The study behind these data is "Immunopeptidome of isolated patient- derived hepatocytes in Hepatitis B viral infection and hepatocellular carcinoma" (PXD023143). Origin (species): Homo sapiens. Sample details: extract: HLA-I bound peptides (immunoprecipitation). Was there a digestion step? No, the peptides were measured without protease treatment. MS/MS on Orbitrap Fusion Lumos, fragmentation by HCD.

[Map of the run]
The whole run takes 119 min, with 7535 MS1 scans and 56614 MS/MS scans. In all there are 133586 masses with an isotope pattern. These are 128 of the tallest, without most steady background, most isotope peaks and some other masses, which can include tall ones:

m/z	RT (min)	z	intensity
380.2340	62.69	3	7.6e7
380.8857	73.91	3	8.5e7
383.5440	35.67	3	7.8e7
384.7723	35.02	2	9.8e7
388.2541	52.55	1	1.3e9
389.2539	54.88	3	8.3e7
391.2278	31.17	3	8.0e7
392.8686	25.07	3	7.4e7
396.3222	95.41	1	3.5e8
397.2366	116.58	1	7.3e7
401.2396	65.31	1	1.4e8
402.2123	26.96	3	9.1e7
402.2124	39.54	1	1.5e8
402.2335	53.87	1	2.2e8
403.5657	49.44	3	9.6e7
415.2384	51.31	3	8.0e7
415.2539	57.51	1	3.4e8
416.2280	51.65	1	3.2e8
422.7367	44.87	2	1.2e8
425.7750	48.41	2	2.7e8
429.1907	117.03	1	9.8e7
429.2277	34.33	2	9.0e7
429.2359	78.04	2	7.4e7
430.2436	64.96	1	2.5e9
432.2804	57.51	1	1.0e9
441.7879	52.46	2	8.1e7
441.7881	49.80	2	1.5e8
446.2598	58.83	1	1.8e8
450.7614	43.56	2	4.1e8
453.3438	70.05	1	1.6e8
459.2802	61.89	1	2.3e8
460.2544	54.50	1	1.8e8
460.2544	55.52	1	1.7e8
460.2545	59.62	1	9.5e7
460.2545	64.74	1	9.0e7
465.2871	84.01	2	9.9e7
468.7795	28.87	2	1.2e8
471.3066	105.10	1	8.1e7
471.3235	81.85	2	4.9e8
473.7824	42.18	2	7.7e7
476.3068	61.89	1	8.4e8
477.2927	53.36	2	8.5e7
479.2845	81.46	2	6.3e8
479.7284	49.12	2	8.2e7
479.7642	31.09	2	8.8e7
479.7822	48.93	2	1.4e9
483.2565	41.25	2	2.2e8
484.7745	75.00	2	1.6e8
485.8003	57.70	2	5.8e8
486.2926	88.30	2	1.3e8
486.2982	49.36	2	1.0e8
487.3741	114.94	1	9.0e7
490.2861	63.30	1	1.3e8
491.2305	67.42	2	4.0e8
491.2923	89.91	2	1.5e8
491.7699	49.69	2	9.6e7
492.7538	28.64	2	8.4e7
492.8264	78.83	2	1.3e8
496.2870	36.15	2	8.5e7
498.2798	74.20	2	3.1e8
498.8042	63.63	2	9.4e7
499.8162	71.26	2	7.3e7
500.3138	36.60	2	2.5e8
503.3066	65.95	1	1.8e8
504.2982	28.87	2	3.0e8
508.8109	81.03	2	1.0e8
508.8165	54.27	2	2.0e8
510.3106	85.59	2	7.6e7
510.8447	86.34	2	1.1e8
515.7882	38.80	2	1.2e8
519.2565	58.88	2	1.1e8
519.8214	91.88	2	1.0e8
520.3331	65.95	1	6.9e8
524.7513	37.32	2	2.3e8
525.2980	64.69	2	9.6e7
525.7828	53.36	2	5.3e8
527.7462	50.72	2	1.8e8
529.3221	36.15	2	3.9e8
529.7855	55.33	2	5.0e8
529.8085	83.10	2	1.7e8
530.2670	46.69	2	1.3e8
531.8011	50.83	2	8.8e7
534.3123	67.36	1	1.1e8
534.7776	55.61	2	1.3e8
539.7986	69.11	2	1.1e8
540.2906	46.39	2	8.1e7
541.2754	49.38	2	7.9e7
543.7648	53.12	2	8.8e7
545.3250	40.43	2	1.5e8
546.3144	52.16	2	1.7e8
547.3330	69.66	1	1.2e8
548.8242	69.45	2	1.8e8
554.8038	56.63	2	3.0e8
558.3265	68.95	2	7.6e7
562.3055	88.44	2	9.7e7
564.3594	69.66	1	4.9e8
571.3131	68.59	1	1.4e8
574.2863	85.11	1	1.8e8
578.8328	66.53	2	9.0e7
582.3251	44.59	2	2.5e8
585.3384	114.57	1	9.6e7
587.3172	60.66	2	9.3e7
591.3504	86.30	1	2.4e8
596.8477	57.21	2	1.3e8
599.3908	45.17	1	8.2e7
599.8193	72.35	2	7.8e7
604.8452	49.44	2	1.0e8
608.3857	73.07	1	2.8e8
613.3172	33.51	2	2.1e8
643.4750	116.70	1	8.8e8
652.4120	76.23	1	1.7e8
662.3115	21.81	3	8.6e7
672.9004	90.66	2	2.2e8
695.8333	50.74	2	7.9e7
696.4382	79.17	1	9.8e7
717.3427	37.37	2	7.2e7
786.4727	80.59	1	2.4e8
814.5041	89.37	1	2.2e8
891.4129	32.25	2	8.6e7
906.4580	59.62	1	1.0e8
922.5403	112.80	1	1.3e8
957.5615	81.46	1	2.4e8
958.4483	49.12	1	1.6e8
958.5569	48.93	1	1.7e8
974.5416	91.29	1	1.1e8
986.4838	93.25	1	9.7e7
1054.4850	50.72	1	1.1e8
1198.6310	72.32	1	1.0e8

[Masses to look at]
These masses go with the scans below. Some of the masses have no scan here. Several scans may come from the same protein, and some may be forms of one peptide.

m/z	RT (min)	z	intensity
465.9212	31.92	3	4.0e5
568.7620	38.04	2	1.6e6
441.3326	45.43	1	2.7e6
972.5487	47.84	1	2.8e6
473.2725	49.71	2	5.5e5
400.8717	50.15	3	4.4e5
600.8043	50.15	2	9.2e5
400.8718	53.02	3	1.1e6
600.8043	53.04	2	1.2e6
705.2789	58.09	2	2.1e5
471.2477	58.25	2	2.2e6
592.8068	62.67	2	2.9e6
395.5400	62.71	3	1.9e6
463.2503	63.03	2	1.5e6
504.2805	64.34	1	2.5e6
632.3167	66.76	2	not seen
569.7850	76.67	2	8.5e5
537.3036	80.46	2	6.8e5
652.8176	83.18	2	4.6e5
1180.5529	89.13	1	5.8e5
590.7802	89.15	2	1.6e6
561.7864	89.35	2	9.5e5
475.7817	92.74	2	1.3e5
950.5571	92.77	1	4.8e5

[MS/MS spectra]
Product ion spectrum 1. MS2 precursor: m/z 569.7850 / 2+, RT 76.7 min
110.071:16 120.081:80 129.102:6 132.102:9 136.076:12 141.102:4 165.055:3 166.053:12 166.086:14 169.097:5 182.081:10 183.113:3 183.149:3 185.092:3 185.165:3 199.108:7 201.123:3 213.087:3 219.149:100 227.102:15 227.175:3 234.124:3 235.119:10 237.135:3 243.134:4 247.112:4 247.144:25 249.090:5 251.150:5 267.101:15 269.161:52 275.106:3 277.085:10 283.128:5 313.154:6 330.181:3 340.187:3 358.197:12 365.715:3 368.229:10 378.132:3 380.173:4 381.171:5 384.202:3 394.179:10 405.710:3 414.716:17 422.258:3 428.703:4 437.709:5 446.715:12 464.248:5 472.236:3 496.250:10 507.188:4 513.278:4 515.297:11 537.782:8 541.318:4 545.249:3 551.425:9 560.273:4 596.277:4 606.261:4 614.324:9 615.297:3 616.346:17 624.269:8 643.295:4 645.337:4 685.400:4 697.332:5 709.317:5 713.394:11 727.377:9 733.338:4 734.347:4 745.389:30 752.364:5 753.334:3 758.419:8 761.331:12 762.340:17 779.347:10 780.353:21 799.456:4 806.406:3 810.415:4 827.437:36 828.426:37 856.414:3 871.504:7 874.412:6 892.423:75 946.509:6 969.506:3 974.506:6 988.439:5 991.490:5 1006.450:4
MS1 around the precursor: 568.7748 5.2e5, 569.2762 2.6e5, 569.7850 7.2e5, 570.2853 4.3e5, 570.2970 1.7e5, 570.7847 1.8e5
Ranking: {"FVM(ox)ETFVHL": 0.99}
Protein: BOS complex subunit TMEM147 (TMEM147, Q9BVK8)
Fragment matches: a2 219.149, imm(F) 120.081, y7 892.423, y2 269.161, y7-64 828.426, y6 745.389, b2 247.144, y5 616.346, y7-64^2+ 414.716, imm(H) 110.071, y7^2+ 446.715, y4 515.297, y3 368.229, y8^2+ 496.250, int(M(ox)E) 277.085, b3 394.179, y6-18 727.377, y1 132.102, b5 624.269, prec-64^2+ 537.782, y7-18 874.412, y7-18^2+ 437.709, y8 991.490, y8-64^2+ 464.248, y2-18 251.150, int(M(ox)E-28) 249.090, int(VM(ox)) 247.112, b5-18 606.261, b5-64 560.273, a5 596.277, b7-64 806.406, int(VH) 237.135, int(M(ox)ET) 378.132, b6-18 753.334, b3-64 330.181, int(FVH) 384.202

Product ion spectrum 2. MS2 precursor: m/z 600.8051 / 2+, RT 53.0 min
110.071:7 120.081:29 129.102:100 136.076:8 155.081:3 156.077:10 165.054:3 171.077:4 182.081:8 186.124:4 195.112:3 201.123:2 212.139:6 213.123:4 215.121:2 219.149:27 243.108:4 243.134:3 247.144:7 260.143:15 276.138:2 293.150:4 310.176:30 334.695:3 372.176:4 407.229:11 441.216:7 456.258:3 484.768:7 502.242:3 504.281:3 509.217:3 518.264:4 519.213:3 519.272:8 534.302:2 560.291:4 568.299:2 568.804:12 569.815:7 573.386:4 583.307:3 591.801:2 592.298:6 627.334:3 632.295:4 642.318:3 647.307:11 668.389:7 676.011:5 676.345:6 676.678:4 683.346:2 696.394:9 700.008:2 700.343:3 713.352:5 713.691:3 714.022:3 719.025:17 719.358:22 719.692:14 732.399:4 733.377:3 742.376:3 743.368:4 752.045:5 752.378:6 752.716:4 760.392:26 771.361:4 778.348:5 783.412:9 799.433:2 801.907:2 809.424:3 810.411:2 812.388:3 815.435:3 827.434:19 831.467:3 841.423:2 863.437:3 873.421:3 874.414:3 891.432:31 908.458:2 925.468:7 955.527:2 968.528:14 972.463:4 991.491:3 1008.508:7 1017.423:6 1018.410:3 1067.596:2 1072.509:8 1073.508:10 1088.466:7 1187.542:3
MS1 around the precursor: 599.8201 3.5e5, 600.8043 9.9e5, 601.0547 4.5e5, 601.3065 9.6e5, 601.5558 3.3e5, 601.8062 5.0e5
Ranking: {"KM(ox)LEEIMKY": 0.99}
Protein: Fibrinogen gamma chain (FGG, P02679)
Fragment matches: b7 891.432, y2 310.176, b6 760.392, b7-64 827.434, prec-64^2+ 568.804, b5 647.307, y8 iso1 1073.508, b6-64 696.394, imm(Y) 136.076, y8 1072.509, y1 182.081, y8-64 1008.508, y7 925.468, y3 441.216, b2-64 212.139, b6-17 743.368, a6 732.399, int(LEE) 372.176, y2-17 293.150, b4 518.264, b6-18 742.376, int(M(ox)LEE) 519.213, y6 812.388, a7 863.437, b7-18 873.421, b5-64 583.307, prec-18^2+ 591.801, b8-64 955.527, b2 276.138, y5 683.346

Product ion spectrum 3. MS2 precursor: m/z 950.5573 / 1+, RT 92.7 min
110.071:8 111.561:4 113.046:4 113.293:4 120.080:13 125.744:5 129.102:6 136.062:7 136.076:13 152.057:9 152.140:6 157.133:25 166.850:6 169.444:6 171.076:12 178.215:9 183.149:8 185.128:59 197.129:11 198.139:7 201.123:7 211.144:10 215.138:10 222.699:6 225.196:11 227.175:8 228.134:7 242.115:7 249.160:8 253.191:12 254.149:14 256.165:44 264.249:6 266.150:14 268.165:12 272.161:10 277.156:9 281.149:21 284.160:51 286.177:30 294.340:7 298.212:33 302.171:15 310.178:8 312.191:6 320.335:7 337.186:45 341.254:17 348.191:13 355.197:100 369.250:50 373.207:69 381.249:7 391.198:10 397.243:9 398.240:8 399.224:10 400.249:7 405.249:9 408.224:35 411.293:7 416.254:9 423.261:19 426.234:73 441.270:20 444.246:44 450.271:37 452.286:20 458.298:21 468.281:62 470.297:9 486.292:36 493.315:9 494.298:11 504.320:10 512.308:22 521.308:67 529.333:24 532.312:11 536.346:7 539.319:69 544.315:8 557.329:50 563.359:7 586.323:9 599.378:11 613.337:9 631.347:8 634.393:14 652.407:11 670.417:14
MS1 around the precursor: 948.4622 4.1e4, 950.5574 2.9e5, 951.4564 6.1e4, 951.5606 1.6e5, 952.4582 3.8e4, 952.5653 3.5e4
Ranking: {"ALSTLALYV": 0.99}
Protein: BOS complex subunit TMEM147 (TMEM147, Q9BVK8)
Fragment matches: b4-18 355.197, b4 373.207, b6-18 539.319, b5-18 468.281, b2 185.128, int(LST-18) 284.160, b6 557.329, b5 486.292, int(LAL) 298.212, int(TLA) 286.177, a2 157.133, a6 529.333, a5 458.298, y2 281.149, int(LST) 302.171, b7 670.417, int(ALY) 348.191, imm(Y) 136.076, int(TLA-18) 268.165, b7-18 652.407, b3 272.161

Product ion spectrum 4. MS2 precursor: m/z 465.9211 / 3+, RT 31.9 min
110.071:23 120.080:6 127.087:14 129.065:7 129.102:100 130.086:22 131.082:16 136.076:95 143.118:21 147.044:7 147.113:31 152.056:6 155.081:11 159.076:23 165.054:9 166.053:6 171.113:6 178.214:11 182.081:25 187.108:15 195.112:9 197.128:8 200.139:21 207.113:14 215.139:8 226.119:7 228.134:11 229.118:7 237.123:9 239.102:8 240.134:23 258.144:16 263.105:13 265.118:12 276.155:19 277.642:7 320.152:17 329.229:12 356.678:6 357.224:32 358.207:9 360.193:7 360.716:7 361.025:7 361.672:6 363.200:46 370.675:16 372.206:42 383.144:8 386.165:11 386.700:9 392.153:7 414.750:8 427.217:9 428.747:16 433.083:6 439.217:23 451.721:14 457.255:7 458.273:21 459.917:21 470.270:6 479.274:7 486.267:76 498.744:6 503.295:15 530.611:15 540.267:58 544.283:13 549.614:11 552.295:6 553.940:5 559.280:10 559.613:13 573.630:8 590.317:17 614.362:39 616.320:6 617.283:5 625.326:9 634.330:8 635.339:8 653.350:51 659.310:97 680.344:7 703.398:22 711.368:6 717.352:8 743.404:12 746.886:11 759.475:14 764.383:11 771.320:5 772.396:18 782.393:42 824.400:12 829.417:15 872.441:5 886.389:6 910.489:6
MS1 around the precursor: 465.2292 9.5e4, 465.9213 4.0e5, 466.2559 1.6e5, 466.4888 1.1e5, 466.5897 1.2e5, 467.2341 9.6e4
Ranking: {"RTVEKELTYEK": 0.99}
Protein: Serpin B6 (SERPINB6, P35237)
Fragment matches: y1-18 129.102, imm(Y) 136.076, b4 486.267, y4 540.267, y5 653.350, b6-18^2+ 363.200, b6^2+ 372.206, y6 782.393, b5 614.362, b3 357.224, y1 147.113, y3 439.217, y1-17 130.086, prec-18^3+ 459.917, a4 458.273, y2 276.155, y2-18 258.144, b7^2+ 428.747, b6 743.404, int(TY) 265.118, a3 329.229, y6-18 764.383, b10^2+ 625.326, int(TY-28) 237.123, int(LT-18) 197.128, y5-18 635.339, int(LT) 215.139, int(VE) 229.118, b8^2+ 479.274, b10-18^2+ 616.320, b9-17^2+ 552.295, b8-18^2+ 470.270, y7 910.489

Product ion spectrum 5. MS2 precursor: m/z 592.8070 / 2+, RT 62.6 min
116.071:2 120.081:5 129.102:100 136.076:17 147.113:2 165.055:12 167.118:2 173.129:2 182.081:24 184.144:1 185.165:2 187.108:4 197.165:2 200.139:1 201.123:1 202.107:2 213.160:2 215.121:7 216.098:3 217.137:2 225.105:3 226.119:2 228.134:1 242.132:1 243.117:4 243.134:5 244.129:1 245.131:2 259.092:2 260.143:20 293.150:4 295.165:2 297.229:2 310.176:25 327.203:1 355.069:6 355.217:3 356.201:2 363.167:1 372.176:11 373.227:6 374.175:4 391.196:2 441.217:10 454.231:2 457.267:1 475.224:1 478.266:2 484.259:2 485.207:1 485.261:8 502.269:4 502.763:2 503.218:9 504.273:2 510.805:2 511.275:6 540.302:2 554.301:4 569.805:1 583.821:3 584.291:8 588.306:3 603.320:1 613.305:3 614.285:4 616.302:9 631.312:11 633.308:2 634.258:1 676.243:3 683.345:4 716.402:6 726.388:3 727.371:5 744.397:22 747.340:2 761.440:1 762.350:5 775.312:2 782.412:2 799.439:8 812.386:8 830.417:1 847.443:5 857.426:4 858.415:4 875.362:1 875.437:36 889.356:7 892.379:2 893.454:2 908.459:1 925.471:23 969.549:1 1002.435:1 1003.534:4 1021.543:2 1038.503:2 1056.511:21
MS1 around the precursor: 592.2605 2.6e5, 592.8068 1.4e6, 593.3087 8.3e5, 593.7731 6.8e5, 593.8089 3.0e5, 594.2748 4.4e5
Relative to scan 2, this peptide measures about 16.00 Da lighter. The peaks in common include that scan's y1, y2, y3, y5, y6 and y7. Shifted by that mass: scan 2's b2 to 260.143, b4 to 502.269, b5 to 631.312, b6 to 744.397, b7 to 875.437.
Ranking: {"KMLEEIMKY": 0.99}
Protein: Fibrinogen gamma chain (FGG, P02679)
Fragment matches: b7 875.437, y2 310.176, y1 182.081, y7 925.471, b6 744.397, y8 1056.511, b2 260.143, imm(Y) 136.076, int(LEE) 372.176, b5 631.312, y3 441.217, int(MLEE) 503.218, y6 812.386, prec-17^2+ 584.291, int(LEEI) 485.261, b3 373.227, a6 716.402, b6-17 727.371, int(LE) 243.134, a7 847.443, y5 683.345, int(MLE) 374.175, b7-18 857.426, y2-17 293.150, b8 1003.534, b2-17 243.117, b4 502.269, y4 554.301, b5-17 614.285, b7-17 858.415, b6-18 726.388, b3-18 355.217, b5-18 613.305, int(ML) 245.131, y8-18 1038.503, int(ML-28) 217.137, b4-18 484.259, b3-17 356.201, int(EE) 259.092, y7-18^2+ 454.231, b2-18 242.132, a5 603.320

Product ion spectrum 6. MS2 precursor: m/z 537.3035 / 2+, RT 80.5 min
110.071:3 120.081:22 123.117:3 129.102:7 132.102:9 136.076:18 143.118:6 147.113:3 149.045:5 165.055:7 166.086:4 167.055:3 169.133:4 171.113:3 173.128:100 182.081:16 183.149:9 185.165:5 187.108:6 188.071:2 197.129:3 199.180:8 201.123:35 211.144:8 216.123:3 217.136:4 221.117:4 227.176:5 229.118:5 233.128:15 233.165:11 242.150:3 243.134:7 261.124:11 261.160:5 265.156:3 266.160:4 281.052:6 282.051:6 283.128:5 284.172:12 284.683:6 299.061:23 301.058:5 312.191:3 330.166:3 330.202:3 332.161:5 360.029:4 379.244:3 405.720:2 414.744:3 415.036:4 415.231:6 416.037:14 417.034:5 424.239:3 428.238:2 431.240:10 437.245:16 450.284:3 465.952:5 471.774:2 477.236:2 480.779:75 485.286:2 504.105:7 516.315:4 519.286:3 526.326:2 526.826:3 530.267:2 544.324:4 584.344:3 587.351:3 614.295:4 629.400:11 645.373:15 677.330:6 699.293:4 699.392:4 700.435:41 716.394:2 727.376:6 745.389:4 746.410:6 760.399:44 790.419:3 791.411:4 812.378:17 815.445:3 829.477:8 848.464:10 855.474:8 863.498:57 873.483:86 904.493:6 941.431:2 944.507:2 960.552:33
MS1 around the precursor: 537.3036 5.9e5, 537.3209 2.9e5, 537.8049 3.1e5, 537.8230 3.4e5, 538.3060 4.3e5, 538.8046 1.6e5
Ranking: {"SILDTIFHK": 0.99}
Protein: Chemokine XC receptor 1 (XCR1, P46094)
Fragment matches: a2 173.128, y7 873.483, y6 760.399, b2 201.123, imm(F) 120.081, y7^2+ 437.245, y5 645.373, y2 284.172, y3 431.240, y7-18 855.474, y1-18 129.102, y4 544.324, y2-18 266.160, y1 147.113, int(LDT) 330.166, imm(H) 110.071, y7-18^2+ 428.238, int(DTIF) 477.236
Probable second peptide in the scan: IPYALRVEL (2+, m/z 537.32): y1 132.102, b2 211.144, y4 516.315, y5 629.400, y6 700.435, y7 863.498, y8 960.552

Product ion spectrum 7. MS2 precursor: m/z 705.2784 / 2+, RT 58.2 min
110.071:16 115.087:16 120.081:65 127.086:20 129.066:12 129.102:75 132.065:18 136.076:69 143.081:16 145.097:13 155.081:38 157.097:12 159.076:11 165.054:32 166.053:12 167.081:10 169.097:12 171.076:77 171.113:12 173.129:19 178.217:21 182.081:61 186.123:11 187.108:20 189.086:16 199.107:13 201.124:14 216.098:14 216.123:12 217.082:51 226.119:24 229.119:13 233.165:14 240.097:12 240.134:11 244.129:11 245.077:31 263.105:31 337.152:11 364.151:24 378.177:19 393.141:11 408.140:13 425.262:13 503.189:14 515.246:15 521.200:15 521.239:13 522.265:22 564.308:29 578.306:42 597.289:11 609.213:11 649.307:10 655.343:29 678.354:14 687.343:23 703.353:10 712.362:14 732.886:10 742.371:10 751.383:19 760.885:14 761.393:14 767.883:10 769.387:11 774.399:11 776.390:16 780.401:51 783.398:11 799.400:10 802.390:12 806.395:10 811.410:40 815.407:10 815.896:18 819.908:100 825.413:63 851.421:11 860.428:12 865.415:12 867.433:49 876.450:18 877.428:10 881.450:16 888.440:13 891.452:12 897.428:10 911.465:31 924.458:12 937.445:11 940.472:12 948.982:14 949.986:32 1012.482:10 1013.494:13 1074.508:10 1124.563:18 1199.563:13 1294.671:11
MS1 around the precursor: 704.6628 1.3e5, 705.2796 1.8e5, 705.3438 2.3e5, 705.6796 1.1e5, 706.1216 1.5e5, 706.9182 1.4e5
Ranking: none found

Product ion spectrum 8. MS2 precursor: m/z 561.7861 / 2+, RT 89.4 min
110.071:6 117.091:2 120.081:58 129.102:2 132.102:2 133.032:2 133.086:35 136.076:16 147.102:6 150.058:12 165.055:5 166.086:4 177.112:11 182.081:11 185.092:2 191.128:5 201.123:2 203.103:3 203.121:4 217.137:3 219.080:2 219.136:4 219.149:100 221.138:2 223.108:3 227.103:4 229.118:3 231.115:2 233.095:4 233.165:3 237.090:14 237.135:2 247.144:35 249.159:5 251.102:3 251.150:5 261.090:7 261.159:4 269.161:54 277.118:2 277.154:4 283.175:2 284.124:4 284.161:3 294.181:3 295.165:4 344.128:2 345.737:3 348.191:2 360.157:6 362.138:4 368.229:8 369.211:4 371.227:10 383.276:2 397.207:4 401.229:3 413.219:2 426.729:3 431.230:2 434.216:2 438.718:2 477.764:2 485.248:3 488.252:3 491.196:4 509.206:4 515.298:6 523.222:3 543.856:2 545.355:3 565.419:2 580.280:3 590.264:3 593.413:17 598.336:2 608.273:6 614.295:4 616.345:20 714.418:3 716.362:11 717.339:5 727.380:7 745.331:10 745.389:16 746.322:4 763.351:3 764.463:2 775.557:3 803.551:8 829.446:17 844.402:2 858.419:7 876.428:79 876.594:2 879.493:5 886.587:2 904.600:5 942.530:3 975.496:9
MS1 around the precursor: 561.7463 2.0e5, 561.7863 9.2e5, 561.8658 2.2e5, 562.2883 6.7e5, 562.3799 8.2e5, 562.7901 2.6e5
Compared with scan 1, this peptide measures about 16.00 Da lighter. Recurring here: scan 1's b2, y1, y2, y3, y4, y5 and y6. Moved by the same mass, divided by the ion's charge: scan 1's b5 to 608.273, y7 to 876.428, y7^2+ to 438.718, y8 to 975.496, y8^2+ to 488.252.
Ranking: {"FVMETFVHL": 0.99}
Protein: BOS complex subunit TMEM147 (TMEM147, Q9BVK8)
Fragment matches: a2 219.149, y7 876.428, imm(F) 120.081, y2 269.161, b2 247.144, y5 616.345, y6 745.389, y8 975.496, y3 368.229, int(ME) 261.090, y6-18 727.380, y7-18 858.419, imm(H) 110.071, int(VME) 360.157, y4 515.298, b5 608.273, y2-18 251.150, int(METF) 509.206, int(MET) 362.138, int(VM-28) 203.121, int(ME-28) 233.095, a5 580.280, int(TFVH) 485.248, y8^2+ 488.252, b5-18 590.264, int(VH) 237.135, y7^2+ 438.718, int(TFV) 348.191, y1 132.102, int(VM) 231.115, int(MET-18) 344.128, y5-18 598.336

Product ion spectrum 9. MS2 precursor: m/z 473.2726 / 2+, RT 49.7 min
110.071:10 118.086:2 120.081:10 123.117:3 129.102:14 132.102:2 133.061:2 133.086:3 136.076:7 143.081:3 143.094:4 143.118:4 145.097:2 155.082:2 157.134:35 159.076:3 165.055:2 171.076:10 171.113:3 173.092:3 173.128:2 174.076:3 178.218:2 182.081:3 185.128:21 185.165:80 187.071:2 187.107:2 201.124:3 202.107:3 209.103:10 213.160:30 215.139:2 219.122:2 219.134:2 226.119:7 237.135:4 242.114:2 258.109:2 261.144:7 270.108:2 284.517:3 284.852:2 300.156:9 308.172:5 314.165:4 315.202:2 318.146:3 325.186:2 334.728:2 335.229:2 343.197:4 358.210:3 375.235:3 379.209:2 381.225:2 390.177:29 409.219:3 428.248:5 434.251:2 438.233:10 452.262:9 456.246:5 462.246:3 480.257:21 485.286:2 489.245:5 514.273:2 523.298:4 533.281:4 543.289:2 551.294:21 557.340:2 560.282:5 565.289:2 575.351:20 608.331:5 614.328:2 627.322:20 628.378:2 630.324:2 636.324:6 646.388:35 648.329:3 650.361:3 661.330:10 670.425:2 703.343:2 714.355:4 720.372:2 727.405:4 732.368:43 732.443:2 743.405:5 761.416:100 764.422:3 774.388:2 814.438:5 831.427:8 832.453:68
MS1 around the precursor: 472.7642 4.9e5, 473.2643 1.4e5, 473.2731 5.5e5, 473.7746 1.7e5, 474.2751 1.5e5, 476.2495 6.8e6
Ranking: {"IADATVRSL": 0.99}
Protein: Triokinase/FMN cyclase (TKFC, Q3LXA3)
Fragment matches: y7 761.416, y8 832.453, a2 157.134, y6 646.388, b2 185.128, y5 575.351, b3 300.156, y7-18 743.405, b8 814.438, b7 727.405, y2-18 201.124, y3 375.235, y3-17 358.210, int(ADA) 258.109, y5-18 557.340, y2 219.134, y1 132.102, y6-18 628.378

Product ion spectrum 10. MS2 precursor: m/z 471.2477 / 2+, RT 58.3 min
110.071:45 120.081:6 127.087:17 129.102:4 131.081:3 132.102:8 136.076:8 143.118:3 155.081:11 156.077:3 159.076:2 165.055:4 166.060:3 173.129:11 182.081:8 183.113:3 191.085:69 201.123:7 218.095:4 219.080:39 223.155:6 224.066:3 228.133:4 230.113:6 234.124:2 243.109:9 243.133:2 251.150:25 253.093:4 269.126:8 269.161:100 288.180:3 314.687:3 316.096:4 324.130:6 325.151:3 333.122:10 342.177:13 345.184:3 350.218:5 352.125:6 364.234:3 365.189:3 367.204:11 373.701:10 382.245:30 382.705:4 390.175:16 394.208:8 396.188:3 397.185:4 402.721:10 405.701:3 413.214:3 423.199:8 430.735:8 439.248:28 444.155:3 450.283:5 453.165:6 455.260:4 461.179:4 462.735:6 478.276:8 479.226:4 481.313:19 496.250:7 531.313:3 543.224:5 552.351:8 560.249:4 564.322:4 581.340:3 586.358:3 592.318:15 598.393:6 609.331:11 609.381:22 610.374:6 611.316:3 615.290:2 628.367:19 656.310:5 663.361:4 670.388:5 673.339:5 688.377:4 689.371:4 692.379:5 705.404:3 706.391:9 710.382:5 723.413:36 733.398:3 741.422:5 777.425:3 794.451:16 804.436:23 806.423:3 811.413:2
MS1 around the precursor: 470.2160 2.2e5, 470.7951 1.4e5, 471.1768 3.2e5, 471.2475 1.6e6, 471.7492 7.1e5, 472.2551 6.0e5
Ranking: {"M(ox)ANGAVIHL": 0.99}
Protein: Splicing factor 3A subunit 1 (SF3A1, Q15459)
Fragment matches: y2 269.161, a2 191.085, imm(H) 110.071, b2 219.080, y7 723.413, y3 382.245, prec-64^2+ 439.248, y2-18 251.150, y4 481.313, y8 794.451, int(NGAV) 342.177, b2-64 155.081, b3 333.122, y7-17 706.391, int(ANG) 243.109, b3-64 269.126, y1 132.102, y5 552.351, b6-64 496.250, prec-17^2+ 462.735, b7-17 656.310, b6-17 543.224, b7 673.339, int(VIH) 350.218, b6 560.249, b5 461.179, b8-17^2+ 397.185, int(GAV) 228.133, b3-17 316.096, y8-17 777.425, b8^2+ 405.701, y3-18 364.234, b5-17 444.155

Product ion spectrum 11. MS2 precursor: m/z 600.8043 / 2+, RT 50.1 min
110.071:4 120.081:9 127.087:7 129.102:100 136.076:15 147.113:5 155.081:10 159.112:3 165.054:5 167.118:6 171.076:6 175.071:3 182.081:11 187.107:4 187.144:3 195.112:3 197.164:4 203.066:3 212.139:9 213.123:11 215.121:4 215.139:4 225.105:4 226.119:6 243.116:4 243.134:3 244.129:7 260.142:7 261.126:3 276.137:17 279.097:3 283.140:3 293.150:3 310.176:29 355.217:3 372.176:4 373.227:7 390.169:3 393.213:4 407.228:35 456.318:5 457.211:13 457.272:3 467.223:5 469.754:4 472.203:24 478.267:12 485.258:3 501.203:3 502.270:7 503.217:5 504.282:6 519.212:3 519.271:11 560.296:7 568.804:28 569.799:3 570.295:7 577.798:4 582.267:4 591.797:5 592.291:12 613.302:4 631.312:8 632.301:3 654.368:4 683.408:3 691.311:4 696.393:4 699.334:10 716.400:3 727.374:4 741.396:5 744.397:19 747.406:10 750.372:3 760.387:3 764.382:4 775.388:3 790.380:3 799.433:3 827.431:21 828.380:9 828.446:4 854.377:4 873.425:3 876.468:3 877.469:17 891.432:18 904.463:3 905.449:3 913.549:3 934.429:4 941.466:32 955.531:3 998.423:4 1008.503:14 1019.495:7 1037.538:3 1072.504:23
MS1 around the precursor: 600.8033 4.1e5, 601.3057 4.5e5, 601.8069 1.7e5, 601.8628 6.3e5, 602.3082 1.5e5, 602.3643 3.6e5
Same precursor as scan 2, but 3 min earlier. A modification may sit on another residue here, which would move the fragments between the two sites. Recurring here: scan 2's b7, y1, y2 and y8.
Ranking: {"KMLEEIM(ox)KY": 0.99}
Protein: Fibrinogen gamma chain (FGG, P02679)
Fragment matches: y7 941.466, y2 310.176, prec-64^2+ 568.804, y8 1072.504, b7-64 827.431, b6 744.397, b7 891.432, y7-64 877.469, imm(Y) 136.076, y8-64 1008.503, y3 457.211, prec-17^2+ 592.291, y1 182.081, y5 699.334, y6 828.380, b5 631.312, b3 373.227, y4 570.295, b4 502.270, b2 260.142, int(MLEE) 503.217, prec-18^2+ 591.797, y3-64 393.213, b6-17 727.374, b2-17 243.116, y6-64 764.382, int(LEE) 372.176, b5-18 613.302, a6 716.400, b8-64 955.531, y2-17 293.150, b7-18 873.425, b3-18 355.217, int(EEIM(ox)) 519.212, int(EIM(ox)) 390.169, int(LEEI) 485.258

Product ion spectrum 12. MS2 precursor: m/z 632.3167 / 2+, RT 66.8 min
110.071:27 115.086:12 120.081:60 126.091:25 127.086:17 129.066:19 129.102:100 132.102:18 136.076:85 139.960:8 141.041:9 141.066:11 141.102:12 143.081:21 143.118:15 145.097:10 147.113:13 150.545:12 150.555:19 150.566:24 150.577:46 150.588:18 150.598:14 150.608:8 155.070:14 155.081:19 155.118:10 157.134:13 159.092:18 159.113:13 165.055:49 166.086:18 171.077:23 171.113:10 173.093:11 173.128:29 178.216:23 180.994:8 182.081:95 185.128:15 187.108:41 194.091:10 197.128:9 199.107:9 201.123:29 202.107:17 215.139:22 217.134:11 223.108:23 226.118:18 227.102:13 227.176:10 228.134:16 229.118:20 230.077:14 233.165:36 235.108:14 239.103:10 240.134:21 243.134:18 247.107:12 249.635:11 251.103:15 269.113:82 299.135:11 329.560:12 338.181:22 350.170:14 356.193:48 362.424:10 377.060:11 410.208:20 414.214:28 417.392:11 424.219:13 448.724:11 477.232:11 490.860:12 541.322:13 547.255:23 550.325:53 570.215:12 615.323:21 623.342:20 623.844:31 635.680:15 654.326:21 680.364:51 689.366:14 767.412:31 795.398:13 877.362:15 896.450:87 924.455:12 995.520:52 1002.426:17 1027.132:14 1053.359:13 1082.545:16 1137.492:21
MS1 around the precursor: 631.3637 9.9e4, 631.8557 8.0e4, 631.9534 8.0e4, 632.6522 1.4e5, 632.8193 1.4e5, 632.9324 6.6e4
Ranking: {"KQYYALEVSY": 0.99}
Protein: COP9 signalosome complex subunit 5 (COPS5, Q92905)
Fragment matches: y1 182.081, b7 896.450, imm(Y) 136.076, y2 269.113, b8 995.520, b6 767.412, b2-17 240.134, b5 654.326, b9 1082.545, y2-18 251.103, y3-18 350.170, int(YALE) 477.232, b7^2+ 448.724

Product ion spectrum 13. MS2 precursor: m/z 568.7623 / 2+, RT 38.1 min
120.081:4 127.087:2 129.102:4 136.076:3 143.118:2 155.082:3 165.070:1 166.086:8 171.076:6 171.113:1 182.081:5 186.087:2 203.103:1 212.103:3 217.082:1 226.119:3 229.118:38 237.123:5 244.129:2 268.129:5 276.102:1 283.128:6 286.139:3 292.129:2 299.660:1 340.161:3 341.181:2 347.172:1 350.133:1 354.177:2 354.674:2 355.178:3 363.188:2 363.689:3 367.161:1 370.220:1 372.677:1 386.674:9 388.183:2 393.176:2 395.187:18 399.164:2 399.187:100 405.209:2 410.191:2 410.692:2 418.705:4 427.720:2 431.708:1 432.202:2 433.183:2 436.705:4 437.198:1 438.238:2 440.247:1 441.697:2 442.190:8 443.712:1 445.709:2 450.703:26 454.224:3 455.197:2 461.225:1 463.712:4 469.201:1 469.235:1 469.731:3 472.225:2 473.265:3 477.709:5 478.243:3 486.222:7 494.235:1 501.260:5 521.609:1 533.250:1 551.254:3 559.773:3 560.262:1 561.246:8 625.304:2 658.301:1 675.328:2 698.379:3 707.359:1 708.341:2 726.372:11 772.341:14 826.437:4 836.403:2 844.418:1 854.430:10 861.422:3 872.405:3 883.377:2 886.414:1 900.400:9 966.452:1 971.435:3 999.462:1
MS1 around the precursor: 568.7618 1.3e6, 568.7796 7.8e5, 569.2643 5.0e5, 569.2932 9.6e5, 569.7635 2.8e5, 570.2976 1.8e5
Ranking: {"M(ox)QREPNQAF": 0.99}
Protein: TAR DNA-binding protein 43 (TARDBP, Q13148)
Fragment matches: b7^2+ 450.703, b6 772.341, b7 900.400, b6^2+ 386.674, b4 561.246, b7-17^2+ 442.190, y1 166.086, b8^2+ 486.222, y2 237.123, b8-17^2+ 477.709, imm(F) 120.081, b8 971.435, y7 861.422, a7 872.405, b2-64 212.103, int(PNQ) 340.161, b7-64 836.403, b3 432.202, b6-64 708.341, b7-18^2+ 441.697, b7-17 883.377, b2 276.102, a4 533.250, int(EPNQ) 469.201, b5 658.301, y3-18 347.172

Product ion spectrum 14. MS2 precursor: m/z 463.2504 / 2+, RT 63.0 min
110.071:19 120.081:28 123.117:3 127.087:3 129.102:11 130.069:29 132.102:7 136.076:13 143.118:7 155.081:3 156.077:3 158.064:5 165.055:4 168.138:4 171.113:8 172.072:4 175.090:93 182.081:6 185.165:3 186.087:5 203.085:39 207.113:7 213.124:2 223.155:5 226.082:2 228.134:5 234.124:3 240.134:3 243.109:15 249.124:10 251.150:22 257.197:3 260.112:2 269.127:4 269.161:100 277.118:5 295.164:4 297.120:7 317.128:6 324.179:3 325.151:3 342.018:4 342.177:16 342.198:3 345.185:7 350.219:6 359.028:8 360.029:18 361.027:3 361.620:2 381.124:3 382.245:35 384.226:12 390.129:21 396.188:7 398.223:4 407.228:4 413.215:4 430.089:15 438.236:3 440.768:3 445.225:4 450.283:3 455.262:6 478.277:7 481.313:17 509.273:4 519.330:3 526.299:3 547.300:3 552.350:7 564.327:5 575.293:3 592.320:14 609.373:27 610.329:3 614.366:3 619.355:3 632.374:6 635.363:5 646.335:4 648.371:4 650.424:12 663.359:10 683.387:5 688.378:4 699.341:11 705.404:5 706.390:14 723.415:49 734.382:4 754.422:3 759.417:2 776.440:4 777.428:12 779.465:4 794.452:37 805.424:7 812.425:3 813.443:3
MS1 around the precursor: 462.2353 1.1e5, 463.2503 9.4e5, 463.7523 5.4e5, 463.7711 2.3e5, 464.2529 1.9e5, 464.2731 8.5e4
Compared with scan 10, this peptide measures about 15.99 Da lighter. Shared peaks include scan 10's y1, y2, y3, y4, y5, y7 and y8. Moved by the same mass: scan 10's b2 to 203.085, b3 to 317.128.
Ranking: {"MANGAVIHL": 0.99}
Protein: Splicing factor 3A subunit 1 (SF3A1, Q15459)
Fragment matches: y2 269.161, a2 175.090, y7 723.415, b2 203.085, y8 794.452, y3 382.245, y6 609.373, y2-18 251.150, imm(H) 110.071, y4 481.313, int(NGAV) 342.177, int(ANG) 243.109, y7-17 706.390, y8-17 777.428, int(AV) 171.113, y5 552.350, int(AV-28) 143.118, y1 132.102, int(VIH) 350.219, b3 317.128, int(AN) 186.087, int(GAV) 228.134, int(NG) 172.072

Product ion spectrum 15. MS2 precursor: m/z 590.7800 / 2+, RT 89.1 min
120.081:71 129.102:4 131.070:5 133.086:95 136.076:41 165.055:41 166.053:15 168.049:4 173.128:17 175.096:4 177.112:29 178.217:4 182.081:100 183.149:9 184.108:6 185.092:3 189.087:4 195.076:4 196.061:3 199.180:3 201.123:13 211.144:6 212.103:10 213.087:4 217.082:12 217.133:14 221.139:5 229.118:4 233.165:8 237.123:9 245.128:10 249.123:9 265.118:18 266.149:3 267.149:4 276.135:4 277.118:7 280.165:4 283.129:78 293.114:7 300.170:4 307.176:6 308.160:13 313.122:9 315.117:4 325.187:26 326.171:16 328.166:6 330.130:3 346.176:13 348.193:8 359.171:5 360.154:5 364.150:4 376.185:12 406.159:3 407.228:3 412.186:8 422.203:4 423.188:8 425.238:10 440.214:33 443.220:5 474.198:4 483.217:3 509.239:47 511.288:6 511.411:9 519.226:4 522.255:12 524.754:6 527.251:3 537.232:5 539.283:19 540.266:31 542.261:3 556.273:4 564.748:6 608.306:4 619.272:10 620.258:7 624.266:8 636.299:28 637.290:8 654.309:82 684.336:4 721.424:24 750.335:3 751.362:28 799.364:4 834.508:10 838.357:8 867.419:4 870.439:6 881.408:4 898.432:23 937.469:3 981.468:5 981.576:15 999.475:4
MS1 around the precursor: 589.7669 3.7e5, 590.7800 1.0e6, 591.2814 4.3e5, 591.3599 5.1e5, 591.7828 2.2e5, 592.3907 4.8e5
Ranking: {"NPIDVDPFTY": 0.99}
Protein: Oxidative stress-induced growth inhibitor 1 (OSGIN1, Q9UJX0)
Fragment matches: y1 182.081, b6 654.309, y2 283.129, imm(F) 120.081, y4-18 509.239, imm(Y) 136.076, b4 440.214, int(PIDVD) 540.266, b6-18 636.299, b7 751.362, b3 325.187, b8 898.432, b5 539.283, y2-18 265.118, int(PID) 326.171, int(PF-28) 217.133, b3-17 308.160, int(PFT) 346.176, b5-17 522.255, b2 212.103, int(PF) 245.128, int(PIDV) 425.238, int(FT) 249.123, int(PI-28) 183.149, y3-18 412.186, y5-18 624.266, b4-17 423.188, y7-18 838.357, a8 870.439, a2 184.108, b3-18 307.176, int(PI) 211.144, int(PFT-18) 328.166, a5 511.288, b9-18 981.468, int(DPF) 360.154, b4-18 422.203, b9 999.475, b8-17 881.408, int(ID) 229.118, int(DP) 213.087, b2-17 195.076, int(DVD) 330.130, y4 527.251, int(DP-28) 185.092
Probable second peptide in the scan: SIFIGGSFILK (2+, m/z 591.35): b2 201.123, b3 348.193, y7 721.424, y8 834.508, y9 981.576

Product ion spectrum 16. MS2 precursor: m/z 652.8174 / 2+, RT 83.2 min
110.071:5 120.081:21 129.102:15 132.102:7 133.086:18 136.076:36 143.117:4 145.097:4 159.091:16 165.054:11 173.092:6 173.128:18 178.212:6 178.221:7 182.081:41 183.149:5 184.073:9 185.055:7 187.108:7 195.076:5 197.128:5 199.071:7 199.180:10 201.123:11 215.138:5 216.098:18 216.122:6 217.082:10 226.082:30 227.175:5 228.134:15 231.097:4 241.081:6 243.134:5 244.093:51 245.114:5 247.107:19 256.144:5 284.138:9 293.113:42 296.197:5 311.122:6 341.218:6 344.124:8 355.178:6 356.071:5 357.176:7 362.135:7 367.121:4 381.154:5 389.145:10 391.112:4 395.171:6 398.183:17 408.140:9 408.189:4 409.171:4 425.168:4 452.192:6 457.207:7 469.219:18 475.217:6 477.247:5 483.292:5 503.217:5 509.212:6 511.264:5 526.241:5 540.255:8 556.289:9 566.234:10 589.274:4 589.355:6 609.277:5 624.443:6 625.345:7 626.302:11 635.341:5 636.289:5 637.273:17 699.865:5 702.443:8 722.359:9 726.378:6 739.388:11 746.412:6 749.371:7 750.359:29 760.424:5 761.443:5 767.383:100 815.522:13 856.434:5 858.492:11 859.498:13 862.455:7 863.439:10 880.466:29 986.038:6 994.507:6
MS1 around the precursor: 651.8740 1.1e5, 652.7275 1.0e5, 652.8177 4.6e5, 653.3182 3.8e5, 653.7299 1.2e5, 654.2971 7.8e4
Ranking: {"NPWAGGALINEY": 0.99}
Protein: Complement C1s subcomponent (C1S, P09871)
Fragment matches: b8 767.383, int(NE) 244.093, y2-18 293.113, y1 182.081, imm(Y) 136.076, int(NE-18) 226.082, b8-17 750.359, b9 880.466, int(NE-28) 216.098, b4 469.219, b7-17 637.273, b3 398.183, imm(W) 159.091, int(IN) 228.134, a8 739.388, int(LI-28) 199.180, b9-17 863.439, b6-17 566.234, y3-17 408.140, int(PW) 284.138, int(PWAGGA) 540.255, b8-18 749.371, b9-18 862.455, int(INE) 357.176, b10 994.507, b4-17 452.192, y2 311.122, int(PWA) 355.178, int(LIN) 341.218, b5-17 509.212, b3-17 381.154, int(LI) 227.175, b5 526.241, b2-17 195.076, b7-18 636.289, int(PW-28) 256.144, y3 425.168

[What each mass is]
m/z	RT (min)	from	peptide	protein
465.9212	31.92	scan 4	RTVEKELTYEK	SERPINB6
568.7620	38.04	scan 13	M(ox)QREPNQAF	TARDBP
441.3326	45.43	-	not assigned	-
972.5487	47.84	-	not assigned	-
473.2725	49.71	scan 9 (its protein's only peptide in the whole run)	IADATVRSL	TKFC (rests on one peptide)
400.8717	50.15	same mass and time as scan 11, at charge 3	KMLEEIM(ox)KY	FGG
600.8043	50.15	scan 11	KMLEEIM(ox)KY	FGG
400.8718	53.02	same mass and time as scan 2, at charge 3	KM(ox)LEEIMKY	FGG
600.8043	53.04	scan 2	KM(ox)LEEIMKY	FGG
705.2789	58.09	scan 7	not assigned	-
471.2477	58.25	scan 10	M(ox)ANGAVIHL	SF3A1
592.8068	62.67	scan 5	KMLEEIMKY	FGG
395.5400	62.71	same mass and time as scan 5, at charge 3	KMLEEIMKY	FGG
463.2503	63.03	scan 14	MANGAVIHL	SF3A1
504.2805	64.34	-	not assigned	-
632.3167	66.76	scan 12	KQYYALEVSY	COPS5
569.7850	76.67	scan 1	FVM(ox)ETFVHL	TMEM147
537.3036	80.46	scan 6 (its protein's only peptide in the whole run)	SILDTIFHK	XCR1 (rests on one peptide)
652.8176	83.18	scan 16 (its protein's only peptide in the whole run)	NPWAGGALINEY	C1S (rests on one peptide)
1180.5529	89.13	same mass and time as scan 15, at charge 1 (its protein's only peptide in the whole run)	NPIDVDPFTY	OSGIN1 (rests on one peptide)
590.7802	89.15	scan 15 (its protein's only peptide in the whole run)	NPIDVDPFTY	OSGIN1 (rests on one peptide)
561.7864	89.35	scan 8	FVMETFVHL	TMEM147
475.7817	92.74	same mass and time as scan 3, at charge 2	ALSTLALYV	TMEM147
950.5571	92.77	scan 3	ALSTLALYV	TMEM147

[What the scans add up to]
- Scans 1, 3 and 8: 2 peptides of BOS complex subunit TMEM147 (TMEM147, Q9BVK8). These scans cover residues 181-189 and 209-217 of its 224 residues.